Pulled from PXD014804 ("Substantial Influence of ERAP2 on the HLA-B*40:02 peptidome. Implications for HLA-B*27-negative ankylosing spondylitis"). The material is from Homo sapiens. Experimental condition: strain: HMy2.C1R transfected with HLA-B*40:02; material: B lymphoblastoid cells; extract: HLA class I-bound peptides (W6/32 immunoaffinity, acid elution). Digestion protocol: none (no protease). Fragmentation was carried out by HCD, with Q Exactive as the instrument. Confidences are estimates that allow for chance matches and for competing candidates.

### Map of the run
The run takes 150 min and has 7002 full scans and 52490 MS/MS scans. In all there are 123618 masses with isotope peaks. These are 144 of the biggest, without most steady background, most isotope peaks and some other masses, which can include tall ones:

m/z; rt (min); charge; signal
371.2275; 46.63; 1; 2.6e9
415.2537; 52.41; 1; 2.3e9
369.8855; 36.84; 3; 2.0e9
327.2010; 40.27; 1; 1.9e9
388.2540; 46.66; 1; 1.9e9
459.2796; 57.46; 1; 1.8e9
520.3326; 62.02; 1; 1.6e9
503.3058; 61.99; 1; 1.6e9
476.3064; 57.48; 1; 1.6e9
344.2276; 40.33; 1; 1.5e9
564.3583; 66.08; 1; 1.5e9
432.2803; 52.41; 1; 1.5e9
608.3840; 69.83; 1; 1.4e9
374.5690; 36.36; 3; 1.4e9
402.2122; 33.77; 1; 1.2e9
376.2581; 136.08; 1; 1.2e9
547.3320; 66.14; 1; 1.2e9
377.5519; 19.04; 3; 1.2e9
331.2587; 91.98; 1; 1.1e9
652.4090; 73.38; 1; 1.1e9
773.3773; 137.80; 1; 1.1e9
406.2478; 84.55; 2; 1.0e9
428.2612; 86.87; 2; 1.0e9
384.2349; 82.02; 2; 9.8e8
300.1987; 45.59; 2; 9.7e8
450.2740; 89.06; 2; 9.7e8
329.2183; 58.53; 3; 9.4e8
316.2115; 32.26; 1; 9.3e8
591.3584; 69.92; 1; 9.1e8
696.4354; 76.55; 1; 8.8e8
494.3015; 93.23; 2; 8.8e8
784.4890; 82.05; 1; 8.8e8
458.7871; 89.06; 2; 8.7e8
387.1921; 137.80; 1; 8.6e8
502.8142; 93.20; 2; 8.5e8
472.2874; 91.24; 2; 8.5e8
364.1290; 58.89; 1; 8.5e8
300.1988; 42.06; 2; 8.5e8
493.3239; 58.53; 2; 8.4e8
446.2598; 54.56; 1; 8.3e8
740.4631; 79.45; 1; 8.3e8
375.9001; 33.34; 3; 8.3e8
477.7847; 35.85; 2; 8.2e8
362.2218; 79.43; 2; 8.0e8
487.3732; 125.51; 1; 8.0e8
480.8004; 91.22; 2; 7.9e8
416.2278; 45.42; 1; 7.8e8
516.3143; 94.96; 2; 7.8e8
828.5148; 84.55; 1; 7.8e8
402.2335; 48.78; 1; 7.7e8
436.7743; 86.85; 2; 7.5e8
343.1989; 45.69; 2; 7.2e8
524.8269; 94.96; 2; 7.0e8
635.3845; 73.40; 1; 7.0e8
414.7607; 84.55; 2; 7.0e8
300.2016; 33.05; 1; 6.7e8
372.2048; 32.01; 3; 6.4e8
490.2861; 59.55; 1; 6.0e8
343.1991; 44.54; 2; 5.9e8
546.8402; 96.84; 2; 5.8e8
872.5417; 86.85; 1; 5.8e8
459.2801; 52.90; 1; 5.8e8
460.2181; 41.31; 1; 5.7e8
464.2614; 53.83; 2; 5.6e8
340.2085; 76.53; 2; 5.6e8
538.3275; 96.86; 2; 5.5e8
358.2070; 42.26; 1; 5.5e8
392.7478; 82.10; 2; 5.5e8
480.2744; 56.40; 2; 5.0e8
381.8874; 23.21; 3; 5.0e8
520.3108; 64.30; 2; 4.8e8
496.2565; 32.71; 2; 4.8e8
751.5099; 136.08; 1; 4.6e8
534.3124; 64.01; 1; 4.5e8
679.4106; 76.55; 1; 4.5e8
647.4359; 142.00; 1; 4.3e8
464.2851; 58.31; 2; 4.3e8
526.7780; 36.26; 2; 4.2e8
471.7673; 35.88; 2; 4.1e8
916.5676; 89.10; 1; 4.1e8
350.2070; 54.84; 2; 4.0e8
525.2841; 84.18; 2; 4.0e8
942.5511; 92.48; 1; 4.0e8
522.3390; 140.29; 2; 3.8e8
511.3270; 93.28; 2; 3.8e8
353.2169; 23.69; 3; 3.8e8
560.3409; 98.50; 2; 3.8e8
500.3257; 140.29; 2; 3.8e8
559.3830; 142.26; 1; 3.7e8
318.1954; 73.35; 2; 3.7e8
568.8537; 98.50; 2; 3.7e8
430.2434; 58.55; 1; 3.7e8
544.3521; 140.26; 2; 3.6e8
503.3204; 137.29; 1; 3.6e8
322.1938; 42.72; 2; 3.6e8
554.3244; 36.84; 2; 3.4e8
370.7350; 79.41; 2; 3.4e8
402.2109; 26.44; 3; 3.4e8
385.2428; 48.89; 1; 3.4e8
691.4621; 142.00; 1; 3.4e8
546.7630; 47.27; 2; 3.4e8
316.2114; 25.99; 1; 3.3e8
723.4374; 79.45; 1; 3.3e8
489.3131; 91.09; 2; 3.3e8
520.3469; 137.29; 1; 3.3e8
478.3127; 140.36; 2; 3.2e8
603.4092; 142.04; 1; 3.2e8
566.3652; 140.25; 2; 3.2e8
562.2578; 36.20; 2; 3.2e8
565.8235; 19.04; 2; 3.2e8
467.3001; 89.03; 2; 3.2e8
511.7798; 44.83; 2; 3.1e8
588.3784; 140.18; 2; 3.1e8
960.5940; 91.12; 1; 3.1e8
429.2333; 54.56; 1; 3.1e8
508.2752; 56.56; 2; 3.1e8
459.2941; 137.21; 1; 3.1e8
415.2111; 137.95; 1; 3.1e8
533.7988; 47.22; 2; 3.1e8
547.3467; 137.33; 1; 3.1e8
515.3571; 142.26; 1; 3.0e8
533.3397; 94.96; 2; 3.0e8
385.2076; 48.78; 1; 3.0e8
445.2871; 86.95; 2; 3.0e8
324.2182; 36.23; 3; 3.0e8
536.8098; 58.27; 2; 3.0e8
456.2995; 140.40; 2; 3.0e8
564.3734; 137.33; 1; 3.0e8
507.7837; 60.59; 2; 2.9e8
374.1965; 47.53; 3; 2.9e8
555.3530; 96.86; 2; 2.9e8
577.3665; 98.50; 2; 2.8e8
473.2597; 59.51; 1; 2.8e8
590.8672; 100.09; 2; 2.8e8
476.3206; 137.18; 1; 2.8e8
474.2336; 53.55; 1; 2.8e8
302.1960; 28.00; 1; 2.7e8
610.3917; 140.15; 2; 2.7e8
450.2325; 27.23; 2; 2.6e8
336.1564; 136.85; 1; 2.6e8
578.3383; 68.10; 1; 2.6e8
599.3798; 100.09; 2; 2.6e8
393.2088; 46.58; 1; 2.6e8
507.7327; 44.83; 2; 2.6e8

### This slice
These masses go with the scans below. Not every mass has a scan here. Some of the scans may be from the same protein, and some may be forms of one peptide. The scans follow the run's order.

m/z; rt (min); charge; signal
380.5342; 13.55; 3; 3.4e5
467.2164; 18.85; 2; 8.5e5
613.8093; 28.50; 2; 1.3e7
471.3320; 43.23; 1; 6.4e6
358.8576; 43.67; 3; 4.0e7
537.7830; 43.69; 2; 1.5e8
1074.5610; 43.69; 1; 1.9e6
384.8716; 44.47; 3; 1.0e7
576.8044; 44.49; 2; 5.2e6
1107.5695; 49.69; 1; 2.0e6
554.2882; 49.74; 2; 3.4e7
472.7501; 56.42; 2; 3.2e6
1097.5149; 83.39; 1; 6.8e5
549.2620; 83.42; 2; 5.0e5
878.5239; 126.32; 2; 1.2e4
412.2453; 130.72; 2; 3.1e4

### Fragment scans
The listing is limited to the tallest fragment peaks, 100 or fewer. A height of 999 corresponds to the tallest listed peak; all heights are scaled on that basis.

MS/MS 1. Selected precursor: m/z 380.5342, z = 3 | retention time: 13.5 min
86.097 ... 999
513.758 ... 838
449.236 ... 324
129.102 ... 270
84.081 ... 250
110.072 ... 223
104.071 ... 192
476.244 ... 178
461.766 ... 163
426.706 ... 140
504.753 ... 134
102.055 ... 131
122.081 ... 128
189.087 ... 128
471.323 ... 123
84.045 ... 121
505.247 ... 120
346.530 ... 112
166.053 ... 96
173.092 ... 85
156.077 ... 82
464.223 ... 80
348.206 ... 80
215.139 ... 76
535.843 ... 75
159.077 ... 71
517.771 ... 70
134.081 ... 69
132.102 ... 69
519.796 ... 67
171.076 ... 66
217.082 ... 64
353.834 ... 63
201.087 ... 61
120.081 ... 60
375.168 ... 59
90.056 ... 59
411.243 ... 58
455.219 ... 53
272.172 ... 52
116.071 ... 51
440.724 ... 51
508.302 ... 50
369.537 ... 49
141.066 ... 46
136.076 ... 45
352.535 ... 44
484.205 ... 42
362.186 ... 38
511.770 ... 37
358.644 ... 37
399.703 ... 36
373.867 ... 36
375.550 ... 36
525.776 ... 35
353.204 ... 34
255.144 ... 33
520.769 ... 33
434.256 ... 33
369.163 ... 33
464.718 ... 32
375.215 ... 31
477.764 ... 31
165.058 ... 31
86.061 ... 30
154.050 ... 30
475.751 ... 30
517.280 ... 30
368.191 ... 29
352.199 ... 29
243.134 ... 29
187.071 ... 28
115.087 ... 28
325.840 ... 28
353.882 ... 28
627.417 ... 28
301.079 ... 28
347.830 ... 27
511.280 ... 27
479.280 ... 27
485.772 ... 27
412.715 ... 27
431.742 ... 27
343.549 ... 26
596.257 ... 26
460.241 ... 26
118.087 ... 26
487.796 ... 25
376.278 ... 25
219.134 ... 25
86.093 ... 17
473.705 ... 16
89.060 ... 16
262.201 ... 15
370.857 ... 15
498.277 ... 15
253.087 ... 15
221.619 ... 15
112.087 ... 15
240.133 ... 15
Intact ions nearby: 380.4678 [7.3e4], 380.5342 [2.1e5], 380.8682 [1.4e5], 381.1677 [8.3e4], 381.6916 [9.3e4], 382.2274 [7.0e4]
Proposed peptide: IENRESRHV
Probability: 98%
Annotated peaks:
84.045: immonium E-H2O
86.097: immonium L/I
102.055: immonium E
110.072: immonium H
112.087: immonium R-NH3
118.087: y1
215.139: a2
243.134: b2
255.144: y2
411.243: y3
440.724: y7-NH3++
449.236: y7++
498.277: y4
504.753: y8-H2O++
505.247: y8-NH3++
511.770: b8++
513.758: y8++

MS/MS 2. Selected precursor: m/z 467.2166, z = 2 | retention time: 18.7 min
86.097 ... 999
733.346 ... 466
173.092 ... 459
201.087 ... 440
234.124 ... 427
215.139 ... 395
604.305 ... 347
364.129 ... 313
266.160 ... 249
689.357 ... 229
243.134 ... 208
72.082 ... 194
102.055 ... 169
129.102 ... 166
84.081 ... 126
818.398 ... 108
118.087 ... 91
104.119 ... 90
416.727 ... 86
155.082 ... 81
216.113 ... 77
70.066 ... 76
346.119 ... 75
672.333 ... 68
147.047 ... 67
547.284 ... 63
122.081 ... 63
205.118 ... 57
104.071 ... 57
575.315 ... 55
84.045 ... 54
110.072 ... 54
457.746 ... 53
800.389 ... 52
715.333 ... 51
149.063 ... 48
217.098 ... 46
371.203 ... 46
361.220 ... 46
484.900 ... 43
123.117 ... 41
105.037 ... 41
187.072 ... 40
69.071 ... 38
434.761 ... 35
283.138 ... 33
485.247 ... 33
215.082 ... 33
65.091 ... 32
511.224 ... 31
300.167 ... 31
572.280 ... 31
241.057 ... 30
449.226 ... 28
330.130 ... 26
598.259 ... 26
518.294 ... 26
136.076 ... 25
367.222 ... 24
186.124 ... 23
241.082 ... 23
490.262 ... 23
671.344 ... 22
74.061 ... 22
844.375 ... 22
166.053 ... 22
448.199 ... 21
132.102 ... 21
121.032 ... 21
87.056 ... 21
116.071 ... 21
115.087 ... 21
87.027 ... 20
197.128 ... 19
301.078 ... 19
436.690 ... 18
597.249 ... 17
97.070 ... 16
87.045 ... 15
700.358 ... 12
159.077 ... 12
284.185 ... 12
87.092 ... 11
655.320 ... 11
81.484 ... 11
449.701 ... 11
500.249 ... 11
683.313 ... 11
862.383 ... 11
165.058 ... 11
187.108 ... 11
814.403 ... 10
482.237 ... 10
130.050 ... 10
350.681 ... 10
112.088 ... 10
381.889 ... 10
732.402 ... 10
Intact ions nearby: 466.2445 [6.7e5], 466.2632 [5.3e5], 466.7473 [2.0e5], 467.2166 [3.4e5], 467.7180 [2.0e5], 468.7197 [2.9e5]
Proposed peptide: AEEGGERSV
Probability: 99%
Annotated peaks:
72.082: immonium V
84.045: immonium E-H2O
102.055: immonium E
112.088: immonium R-NH3
118.087: y1
173.092: a2
187.108: y2-H2O
201.087: b2
205.118: y2
330.130: b3
361.220: y3
490.262: y4
547.284: y5
604.305: y6
715.333: y7-H2O
733.346: y7
844.375: y8-H2O
862.383: y8

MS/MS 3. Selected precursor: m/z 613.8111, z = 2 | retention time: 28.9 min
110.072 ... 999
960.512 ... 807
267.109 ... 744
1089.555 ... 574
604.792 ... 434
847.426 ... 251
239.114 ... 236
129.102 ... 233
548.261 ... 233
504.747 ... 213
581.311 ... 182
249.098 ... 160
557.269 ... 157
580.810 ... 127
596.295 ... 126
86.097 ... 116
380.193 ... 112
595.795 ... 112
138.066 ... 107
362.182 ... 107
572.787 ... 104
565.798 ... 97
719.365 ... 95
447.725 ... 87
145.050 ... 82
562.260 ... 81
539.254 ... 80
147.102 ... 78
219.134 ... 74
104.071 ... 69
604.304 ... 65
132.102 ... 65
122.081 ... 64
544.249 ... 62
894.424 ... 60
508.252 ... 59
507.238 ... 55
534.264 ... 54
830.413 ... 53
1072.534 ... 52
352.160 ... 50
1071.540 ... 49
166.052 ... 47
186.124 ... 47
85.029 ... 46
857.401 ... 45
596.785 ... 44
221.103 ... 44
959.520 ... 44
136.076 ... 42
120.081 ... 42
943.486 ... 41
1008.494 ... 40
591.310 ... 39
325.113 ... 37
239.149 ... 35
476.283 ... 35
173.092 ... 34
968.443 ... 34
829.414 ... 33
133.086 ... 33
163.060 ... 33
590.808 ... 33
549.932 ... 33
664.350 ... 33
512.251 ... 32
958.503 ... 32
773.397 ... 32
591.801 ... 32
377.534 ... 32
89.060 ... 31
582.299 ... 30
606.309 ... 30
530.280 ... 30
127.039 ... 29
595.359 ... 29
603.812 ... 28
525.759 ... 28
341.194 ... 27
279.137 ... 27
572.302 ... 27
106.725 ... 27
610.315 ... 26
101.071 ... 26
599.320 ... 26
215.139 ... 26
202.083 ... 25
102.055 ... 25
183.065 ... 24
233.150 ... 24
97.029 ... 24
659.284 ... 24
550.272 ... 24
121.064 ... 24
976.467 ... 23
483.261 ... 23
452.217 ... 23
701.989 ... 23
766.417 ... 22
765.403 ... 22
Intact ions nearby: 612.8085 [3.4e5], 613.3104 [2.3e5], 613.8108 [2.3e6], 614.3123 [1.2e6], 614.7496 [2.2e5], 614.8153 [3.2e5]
Proposed peptide: HEIQRTENSL
Probability: 99%
Annotated peaks:
86.097: immonium L/I
101.071: immonium Q
102.055: immonium E
110.072: immonium H
132.102: y1
202.083: NS internal
219.134: y2
239.114: a2
249.098: b2-H2O
267.109: b2
362.182: b3-H2O
380.193: b3
447.725: b7++
504.747: b8++
508.252: b4
539.254: b9-H2O++
548.261: b9++
664.350: b5
719.365: y6
765.403: b6
829.414: y7-H2O
847.426: y7
943.486: y8-NH3
960.512: y8
1008.494: b8
1071.540: y9-H2O
1072.534: y9-NH3
1089.555: y9

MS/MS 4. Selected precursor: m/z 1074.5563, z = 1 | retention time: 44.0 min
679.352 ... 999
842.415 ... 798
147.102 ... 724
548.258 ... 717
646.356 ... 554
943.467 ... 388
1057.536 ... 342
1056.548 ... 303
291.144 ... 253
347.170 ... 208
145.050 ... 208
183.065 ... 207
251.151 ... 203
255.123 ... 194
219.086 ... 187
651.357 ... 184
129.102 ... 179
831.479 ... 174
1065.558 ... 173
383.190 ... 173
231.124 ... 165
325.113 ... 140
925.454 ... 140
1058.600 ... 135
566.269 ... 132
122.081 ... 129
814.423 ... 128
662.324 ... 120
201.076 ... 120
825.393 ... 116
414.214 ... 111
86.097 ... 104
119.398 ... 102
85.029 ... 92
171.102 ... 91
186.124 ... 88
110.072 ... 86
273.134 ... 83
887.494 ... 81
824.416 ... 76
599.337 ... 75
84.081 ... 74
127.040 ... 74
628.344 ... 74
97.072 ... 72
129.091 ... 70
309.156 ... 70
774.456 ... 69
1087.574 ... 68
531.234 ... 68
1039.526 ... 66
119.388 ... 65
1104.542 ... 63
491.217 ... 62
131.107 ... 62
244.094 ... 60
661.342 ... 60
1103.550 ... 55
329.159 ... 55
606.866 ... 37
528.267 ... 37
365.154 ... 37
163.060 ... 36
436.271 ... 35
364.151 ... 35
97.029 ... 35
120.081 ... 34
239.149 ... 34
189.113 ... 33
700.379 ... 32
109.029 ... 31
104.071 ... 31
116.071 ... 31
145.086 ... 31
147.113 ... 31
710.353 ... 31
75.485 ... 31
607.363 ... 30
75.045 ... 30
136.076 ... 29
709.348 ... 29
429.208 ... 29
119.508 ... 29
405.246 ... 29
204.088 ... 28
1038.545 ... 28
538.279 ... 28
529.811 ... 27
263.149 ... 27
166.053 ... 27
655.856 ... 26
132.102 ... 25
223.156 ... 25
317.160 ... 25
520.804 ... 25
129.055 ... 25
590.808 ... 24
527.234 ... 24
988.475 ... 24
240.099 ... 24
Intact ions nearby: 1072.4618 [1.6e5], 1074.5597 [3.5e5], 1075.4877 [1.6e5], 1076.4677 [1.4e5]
Proposed peptide: NEGKHLYTL
Probability: 99%
Annotated peaks:
84.081: immonium K-NH3
86.097: immonium L/I
110.072: immonium H
132.102: y1
136.076: immonium Y
186.124: GK internal
223.156: HL-CO internal
244.094: b2
251.151: HL internal
414.214: HLY internal
429.208: b4
548.258: b5-H2O
566.269: b5
628.344: y5-H2O
646.356: y5
651.357: a6
661.342: b6-H2O
662.324: b6-NH3
679.352: b6
774.456: y6
814.423: a7
824.416: b7-H2O
825.393: b7-NH3
831.479: y7
842.415: b7
925.454: b8-H2O
943.467: b8
1056.548: precursor-H2O
1057.536: precursor-NH3

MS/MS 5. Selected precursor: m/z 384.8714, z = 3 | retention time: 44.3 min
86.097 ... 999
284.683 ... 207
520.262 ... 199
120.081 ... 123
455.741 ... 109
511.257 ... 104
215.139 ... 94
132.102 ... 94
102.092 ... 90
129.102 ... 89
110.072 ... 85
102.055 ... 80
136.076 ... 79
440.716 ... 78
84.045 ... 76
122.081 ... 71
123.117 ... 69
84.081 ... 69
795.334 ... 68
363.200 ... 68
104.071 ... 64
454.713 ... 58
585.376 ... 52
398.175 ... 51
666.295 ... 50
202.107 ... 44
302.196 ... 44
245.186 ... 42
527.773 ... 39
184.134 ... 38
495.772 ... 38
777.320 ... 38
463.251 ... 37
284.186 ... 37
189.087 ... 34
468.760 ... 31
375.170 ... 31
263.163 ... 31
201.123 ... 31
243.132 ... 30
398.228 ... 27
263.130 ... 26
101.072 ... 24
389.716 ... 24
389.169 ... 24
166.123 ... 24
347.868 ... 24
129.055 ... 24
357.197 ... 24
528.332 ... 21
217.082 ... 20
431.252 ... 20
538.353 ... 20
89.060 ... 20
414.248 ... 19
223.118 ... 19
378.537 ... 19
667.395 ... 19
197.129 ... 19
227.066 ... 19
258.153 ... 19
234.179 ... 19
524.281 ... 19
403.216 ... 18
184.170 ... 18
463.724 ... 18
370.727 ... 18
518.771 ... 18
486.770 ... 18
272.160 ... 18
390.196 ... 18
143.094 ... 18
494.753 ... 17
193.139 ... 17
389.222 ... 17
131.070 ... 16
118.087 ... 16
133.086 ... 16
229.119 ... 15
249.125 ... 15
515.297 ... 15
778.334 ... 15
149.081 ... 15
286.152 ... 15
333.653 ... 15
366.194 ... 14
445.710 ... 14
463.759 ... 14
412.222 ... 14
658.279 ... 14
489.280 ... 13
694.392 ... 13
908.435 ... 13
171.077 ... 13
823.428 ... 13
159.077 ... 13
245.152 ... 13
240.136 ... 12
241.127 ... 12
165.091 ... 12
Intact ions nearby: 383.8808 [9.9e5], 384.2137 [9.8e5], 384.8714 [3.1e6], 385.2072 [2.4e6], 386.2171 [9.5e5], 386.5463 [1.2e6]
Proposed peptide: LEDQERHLL
Probability: 99%
Annotated peaks:
84.045: immonium E-H2O
86.097: immonium L/I
101.072: immonium Q
102.055: immonium E
110.072: immonium H
132.102: y1
215.139: a2
243.132: b2
245.186: y2
286.152: ER internal
389.222: y6-H2O++
389.716: y6-NH3++
398.228: y6++
445.710: b7-H2O++
454.713: b7++
455.741: y7++
511.257: b8++
520.262: y8++
538.353: y4
667.395: y5
908.435: b7

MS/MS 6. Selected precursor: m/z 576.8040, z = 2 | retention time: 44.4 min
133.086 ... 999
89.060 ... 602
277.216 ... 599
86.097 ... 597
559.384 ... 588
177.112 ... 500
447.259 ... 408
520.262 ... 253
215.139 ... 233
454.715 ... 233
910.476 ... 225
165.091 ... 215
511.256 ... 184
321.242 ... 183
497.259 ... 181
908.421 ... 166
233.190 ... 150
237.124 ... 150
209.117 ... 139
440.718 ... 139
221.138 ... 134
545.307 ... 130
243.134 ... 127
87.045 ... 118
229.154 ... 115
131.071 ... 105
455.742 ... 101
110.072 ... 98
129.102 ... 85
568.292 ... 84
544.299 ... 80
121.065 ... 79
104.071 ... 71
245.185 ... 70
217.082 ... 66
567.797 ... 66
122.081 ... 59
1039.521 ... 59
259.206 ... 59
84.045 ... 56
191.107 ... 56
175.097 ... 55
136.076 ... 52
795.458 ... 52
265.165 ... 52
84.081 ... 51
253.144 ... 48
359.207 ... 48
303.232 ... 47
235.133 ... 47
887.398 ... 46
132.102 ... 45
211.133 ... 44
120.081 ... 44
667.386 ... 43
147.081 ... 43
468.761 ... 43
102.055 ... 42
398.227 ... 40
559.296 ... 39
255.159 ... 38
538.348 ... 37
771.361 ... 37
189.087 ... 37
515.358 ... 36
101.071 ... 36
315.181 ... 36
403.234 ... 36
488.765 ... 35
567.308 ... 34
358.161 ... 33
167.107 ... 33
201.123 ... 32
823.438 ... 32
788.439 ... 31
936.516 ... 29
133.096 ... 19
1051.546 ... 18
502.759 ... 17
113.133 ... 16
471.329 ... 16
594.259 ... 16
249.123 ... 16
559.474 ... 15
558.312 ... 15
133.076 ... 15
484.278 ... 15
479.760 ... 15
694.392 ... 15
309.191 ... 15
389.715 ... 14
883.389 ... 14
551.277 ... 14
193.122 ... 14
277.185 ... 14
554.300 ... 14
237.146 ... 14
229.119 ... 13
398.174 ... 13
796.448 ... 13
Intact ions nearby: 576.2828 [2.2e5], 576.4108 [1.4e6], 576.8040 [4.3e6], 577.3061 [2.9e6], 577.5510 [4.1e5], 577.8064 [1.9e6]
The same neutral mass as scan 5, in a different charge state and at about the same time. The peaks in common include that scan's b8++, y1, y2, y4, y5, y6++, y7++ and y8++.
Proposed peptide: LEDQERHLL
Probability: 99%
Annotated peaks:
84.045: immonium E-H2O
86.097: immonium L/I
101.071: immonium Q
102.055: immonium E
110.072: immonium H
132.102: y1
215.139: a2
243.134: b2
245.185: y2
358.161: b3
389.715: y6-NH3++
398.227: y6++
454.715: b7++
455.742: y7++
511.256: b8++
520.262: y8++
538.348: y4
567.797: precursor-H2O++
568.292: precursor-NH3++
667.386: y5
771.361: b6
908.421: b7
910.476: y7
1039.521: y8

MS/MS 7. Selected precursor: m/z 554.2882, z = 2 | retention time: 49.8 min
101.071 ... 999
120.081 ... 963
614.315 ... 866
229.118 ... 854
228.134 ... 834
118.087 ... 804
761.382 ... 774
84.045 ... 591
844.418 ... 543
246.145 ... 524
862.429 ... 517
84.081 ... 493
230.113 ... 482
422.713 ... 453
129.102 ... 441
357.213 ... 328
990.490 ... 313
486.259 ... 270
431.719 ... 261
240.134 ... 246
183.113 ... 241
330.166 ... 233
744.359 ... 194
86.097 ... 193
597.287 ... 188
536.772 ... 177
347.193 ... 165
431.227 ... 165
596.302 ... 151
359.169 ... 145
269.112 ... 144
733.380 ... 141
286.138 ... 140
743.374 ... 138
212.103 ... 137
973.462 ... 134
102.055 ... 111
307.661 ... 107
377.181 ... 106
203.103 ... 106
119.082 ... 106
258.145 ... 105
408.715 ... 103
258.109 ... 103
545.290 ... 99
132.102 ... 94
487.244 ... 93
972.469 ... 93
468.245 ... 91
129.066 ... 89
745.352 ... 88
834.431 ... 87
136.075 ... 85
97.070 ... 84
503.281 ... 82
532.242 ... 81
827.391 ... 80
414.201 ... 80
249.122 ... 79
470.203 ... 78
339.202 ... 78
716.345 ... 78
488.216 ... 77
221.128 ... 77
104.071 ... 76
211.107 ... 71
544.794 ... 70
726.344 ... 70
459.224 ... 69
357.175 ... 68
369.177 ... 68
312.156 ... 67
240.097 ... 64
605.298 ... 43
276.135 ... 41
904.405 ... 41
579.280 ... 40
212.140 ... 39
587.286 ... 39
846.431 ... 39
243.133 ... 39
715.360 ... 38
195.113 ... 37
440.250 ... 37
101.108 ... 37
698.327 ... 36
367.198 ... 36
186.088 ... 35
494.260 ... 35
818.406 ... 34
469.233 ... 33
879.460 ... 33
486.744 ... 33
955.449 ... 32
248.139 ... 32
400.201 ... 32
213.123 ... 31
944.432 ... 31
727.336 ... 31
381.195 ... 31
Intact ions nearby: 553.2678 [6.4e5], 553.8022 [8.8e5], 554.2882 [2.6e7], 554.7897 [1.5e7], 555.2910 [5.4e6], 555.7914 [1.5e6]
Proposed peptide: KEVEQFTQV
Probability: 99%
Annotated peaks:
84.045: immonium E-H2O
84.081: immonium K-NH3
101.071: immonium Q
101.108: a1
102.055: immonium E
118.087: y1
120.081: immonium F
212.103: TQ-H2O internal
221.128: FT-CO internal
228.134: y2-H2O
229.118: y2-NH3
230.113: TQ internal
240.097: EQ-H2O internal
240.134: b2-H2O
246.145: y2
248.139: QF-CO internal
249.122: FT internal
258.109: EQ internal
258.145: b2
276.135: QF internal
307.661: b5++
330.166: y3-NH3
339.202: b3-H2O
347.193: y3
357.175: VEQ internal
357.213: b3
359.169: QFT-H2O internal
377.181: QFT internal
381.195: b6++
422.713: b7-H2O++
431.719: b7++
468.245: b4-H2O
469.233: b4-NH3
486.259: b4
486.744: b8-H2O++
494.260: y4
596.302: b5-H2O
597.287: b5-NH3
605.298: y5-NH3
614.315: b5
743.374: b6-H2O
744.359: b6-NH3
761.382: b6
834.431: a7
844.418: b7-H2O
862.429: b7
972.469: b8-H2O
973.462: b8-NH3
990.490: b8

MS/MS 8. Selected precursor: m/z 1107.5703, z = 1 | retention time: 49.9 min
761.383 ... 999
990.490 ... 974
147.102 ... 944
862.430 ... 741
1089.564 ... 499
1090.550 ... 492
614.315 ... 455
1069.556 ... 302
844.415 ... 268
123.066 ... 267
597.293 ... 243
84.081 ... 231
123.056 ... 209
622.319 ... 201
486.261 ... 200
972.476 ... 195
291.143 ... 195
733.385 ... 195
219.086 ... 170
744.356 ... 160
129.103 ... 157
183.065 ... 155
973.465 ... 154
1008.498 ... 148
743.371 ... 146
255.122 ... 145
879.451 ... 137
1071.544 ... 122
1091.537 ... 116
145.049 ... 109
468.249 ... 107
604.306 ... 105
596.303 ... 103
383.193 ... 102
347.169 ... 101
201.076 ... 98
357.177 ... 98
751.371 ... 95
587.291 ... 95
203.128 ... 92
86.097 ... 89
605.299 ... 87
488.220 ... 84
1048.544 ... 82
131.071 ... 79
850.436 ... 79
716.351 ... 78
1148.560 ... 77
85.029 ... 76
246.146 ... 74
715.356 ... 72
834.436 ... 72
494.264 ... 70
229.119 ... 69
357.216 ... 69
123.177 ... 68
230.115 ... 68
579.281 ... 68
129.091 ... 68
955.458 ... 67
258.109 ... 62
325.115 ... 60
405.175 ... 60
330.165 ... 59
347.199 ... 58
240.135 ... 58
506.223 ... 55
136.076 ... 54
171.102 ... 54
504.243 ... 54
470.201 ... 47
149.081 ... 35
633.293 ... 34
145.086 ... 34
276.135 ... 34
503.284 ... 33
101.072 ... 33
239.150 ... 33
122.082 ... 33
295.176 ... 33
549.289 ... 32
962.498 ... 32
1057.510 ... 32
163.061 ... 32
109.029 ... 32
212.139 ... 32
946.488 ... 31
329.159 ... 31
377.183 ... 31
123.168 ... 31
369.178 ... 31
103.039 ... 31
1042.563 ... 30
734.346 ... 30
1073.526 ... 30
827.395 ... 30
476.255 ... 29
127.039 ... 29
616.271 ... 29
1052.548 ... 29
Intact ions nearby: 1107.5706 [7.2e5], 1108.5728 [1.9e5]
The same neutral mass as scan 7, at another charge and at about the same time. Shared peaks include scan 7's b4, b5, b6, b7, b8, y2, y3 and y4.
Proposed peptide: KEVEQFTQV
Probability: 99%
Annotated peaks:
84.081: immonium K-NH3
101.072: immonium Q
229.119: EV internal
230.115: TQ internal
246.146: y2
258.109: EQ internal
276.135: QF internal
347.199: y3
357.177: VEQ internal
357.216: b3
377.183: QFT internal
468.249: b4-H2O
476.255: y4-H2O
486.261: b4
494.264: y4
506.223: EQFT internal
596.303: b5-H2O
597.293: b5-NH3
604.306: y5-H2O
605.299: y5-NH3
614.315: b5
622.319: y5
734.346: y6-NH3
743.371: b6-H2O
744.356: b6-NH3
751.371: y6
761.383: b6
834.436: a7
844.415: b7-H2O
850.436: y7
862.430: b7
962.498: a8
972.476: b8-H2O
973.465: b8-NH3
990.490: b8
1089.564: precursor-H2O
1090.550: precursor-NH3

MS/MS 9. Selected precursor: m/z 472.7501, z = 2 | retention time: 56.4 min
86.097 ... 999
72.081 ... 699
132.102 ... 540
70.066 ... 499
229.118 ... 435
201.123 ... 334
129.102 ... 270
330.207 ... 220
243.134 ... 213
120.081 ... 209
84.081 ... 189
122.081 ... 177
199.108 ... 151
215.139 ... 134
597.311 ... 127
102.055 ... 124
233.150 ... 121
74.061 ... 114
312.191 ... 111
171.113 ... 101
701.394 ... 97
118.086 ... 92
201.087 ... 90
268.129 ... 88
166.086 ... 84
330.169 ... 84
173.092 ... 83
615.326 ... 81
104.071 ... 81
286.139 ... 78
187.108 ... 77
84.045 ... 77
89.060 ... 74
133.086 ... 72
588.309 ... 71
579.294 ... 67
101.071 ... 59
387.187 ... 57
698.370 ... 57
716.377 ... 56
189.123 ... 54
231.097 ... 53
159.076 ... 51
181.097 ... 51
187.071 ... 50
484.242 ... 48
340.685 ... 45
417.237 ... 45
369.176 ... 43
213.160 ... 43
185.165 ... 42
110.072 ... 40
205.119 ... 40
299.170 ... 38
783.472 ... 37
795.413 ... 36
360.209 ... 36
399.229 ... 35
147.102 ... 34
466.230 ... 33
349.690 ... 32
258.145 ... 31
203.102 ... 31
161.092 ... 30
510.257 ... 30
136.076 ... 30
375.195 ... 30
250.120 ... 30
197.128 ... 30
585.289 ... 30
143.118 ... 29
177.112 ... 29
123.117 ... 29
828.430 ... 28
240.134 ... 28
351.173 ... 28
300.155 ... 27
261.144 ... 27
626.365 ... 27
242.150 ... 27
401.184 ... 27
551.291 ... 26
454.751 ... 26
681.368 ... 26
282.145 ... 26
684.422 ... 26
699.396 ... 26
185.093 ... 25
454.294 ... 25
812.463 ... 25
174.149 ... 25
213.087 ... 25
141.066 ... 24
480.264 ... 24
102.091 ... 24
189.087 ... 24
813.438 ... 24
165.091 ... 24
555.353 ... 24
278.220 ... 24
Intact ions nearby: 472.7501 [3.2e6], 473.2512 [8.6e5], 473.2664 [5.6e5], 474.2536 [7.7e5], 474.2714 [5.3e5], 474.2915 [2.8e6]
Proposed peptide: VETPTSPTL
Probability: 99%
Annotated peaks:
70.066: immonium P
72.081: immonium V
74.061: immonium T
84.045: immonium E-H2O
86.097: immonium L/I
102.055: immonium E
132.102: y1
161.092: TS-CO internal
171.113: TP-CO internal
181.097: TP-H2O internal
185.093: SP internal
189.087: TS internal
199.108: TP internal
201.123: a2
203.102: ET-CO internal
213.087: ET-H2O internal
215.139: y2-H2O
229.118: b2
231.097: ET internal
233.150: y2
268.129: PTS-H2O internal
282.145: TPT-H2O internal
286.139: PTS internal
300.155: TPT internal
312.191: y3-H2O
330.169: b3
330.207: y3
387.187: TPTS internal
399.229: y4-H2O
417.237: y4
484.242: PTSPT internal
510.257: b5-H2O
615.326: y6
698.370: y7-H2O
716.377: y7

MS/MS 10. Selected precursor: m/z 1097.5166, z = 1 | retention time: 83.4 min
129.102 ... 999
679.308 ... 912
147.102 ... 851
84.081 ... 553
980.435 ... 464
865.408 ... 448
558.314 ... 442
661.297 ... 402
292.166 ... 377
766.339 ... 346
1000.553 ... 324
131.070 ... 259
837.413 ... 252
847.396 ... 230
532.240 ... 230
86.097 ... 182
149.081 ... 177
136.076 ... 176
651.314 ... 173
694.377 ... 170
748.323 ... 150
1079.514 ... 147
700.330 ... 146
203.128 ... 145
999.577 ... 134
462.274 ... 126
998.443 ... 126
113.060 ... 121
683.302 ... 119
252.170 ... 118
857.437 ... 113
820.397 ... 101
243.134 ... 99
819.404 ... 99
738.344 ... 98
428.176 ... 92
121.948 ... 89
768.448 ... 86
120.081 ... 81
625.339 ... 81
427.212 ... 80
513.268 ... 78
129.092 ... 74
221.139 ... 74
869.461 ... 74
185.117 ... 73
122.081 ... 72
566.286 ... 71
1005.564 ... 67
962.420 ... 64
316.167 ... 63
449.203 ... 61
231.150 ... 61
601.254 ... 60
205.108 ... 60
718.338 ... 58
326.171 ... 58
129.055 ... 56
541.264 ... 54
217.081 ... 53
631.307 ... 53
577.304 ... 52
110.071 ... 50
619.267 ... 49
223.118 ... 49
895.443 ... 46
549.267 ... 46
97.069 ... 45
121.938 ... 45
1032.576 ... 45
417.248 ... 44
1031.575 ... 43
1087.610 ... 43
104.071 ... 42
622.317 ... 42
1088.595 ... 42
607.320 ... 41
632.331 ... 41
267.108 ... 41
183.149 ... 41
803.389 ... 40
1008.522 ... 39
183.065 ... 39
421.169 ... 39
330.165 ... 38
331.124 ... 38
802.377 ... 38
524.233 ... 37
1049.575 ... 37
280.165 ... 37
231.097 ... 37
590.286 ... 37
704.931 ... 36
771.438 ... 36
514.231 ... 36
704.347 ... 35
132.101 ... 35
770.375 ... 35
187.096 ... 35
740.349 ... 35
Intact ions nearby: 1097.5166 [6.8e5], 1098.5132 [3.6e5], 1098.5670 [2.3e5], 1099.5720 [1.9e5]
Proposed peptide: (-17.03)-QEYKFSVDV
Probability: 99%
Annotated peaks:
84.081: immonium K-NH3
120.081: immonium F
136.076: immonium Y
449.203: FSVD internal
462.274: KFSV internal
514.231: b4-H2O
532.240: b4
566.286: y5
651.314: a5
661.297: b5-H2O
679.308: b5
694.377: y6
738.344: a6
748.323: b6-H2O
766.339: b6
837.413: a7
847.396: b7-H2O
857.437: y7
865.408: b7
962.420: b8-H2O
980.435: b8

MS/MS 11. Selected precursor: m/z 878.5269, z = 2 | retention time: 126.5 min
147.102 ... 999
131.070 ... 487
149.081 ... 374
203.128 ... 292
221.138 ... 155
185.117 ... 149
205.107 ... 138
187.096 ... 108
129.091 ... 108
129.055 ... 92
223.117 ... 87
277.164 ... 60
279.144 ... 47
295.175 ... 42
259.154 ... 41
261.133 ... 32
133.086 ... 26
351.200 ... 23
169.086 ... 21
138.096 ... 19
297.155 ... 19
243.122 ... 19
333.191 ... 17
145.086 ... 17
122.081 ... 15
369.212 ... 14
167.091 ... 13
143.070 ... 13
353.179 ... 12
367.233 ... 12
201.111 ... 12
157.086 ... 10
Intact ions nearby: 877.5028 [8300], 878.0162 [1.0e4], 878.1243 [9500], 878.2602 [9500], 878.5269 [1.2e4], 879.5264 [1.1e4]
Proposed peptide: no confident match

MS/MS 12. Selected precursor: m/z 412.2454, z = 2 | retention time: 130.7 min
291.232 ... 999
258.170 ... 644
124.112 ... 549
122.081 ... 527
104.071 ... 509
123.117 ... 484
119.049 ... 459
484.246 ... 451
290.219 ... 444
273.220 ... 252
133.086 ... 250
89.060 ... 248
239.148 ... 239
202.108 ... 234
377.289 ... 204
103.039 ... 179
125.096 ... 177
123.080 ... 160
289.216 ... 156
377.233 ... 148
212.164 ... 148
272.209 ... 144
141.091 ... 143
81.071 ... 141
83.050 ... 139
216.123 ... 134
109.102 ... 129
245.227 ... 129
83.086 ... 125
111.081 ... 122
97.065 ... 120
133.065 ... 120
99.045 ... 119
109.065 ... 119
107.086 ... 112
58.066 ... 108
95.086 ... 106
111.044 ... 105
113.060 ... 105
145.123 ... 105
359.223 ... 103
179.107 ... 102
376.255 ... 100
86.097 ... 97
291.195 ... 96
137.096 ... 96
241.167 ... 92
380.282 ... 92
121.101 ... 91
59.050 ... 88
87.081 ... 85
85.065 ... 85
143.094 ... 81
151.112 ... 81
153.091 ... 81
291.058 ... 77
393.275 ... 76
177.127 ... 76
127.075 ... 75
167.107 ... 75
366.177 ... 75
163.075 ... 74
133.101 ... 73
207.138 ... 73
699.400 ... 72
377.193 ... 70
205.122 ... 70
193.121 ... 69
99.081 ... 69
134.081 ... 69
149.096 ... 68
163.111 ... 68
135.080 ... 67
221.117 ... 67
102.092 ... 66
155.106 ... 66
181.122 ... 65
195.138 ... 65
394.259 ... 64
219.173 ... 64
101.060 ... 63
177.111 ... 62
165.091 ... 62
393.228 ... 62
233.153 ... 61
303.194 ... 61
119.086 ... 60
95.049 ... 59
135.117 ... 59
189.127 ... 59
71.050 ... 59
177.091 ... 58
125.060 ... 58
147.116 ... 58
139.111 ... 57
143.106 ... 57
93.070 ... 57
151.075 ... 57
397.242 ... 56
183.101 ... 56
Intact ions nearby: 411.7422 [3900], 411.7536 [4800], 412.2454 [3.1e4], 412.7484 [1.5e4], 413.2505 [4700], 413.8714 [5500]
Proposed peptide: none found

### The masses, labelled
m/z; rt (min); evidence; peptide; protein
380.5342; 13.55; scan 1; IENRESRHV; MKRN2
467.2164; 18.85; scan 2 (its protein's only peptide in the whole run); AEEGGERSV; TMEM161A (rests on one peptide)
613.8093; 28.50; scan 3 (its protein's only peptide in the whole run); HEIQRTENSL; KDM2B (rests on one peptide)
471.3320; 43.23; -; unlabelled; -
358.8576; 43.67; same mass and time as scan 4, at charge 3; NEGKHLYTL; RACK1
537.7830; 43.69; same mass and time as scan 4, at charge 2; NEGKHLYTL; RACK1
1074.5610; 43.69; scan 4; NEGKHLYTL; RACK1
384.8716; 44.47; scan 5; LEDQERHLL; SF3B1
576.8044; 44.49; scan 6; LEDQERHLL; SF3B1
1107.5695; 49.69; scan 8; KEVEQFTQV; NDUFB10
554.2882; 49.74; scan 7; KEVEQFTQV; NDUFB10
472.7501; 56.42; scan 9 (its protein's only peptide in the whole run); VETPTSPTL; PHF13 (rests on one peptide)
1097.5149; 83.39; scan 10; (-17.03)-QEYKFSVDV; SNRNP200
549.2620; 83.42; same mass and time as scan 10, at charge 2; (-17.03)-QEYKFSVDV; SNRNP200
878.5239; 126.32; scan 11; unlabelled; -
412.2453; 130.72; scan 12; unlabelled; -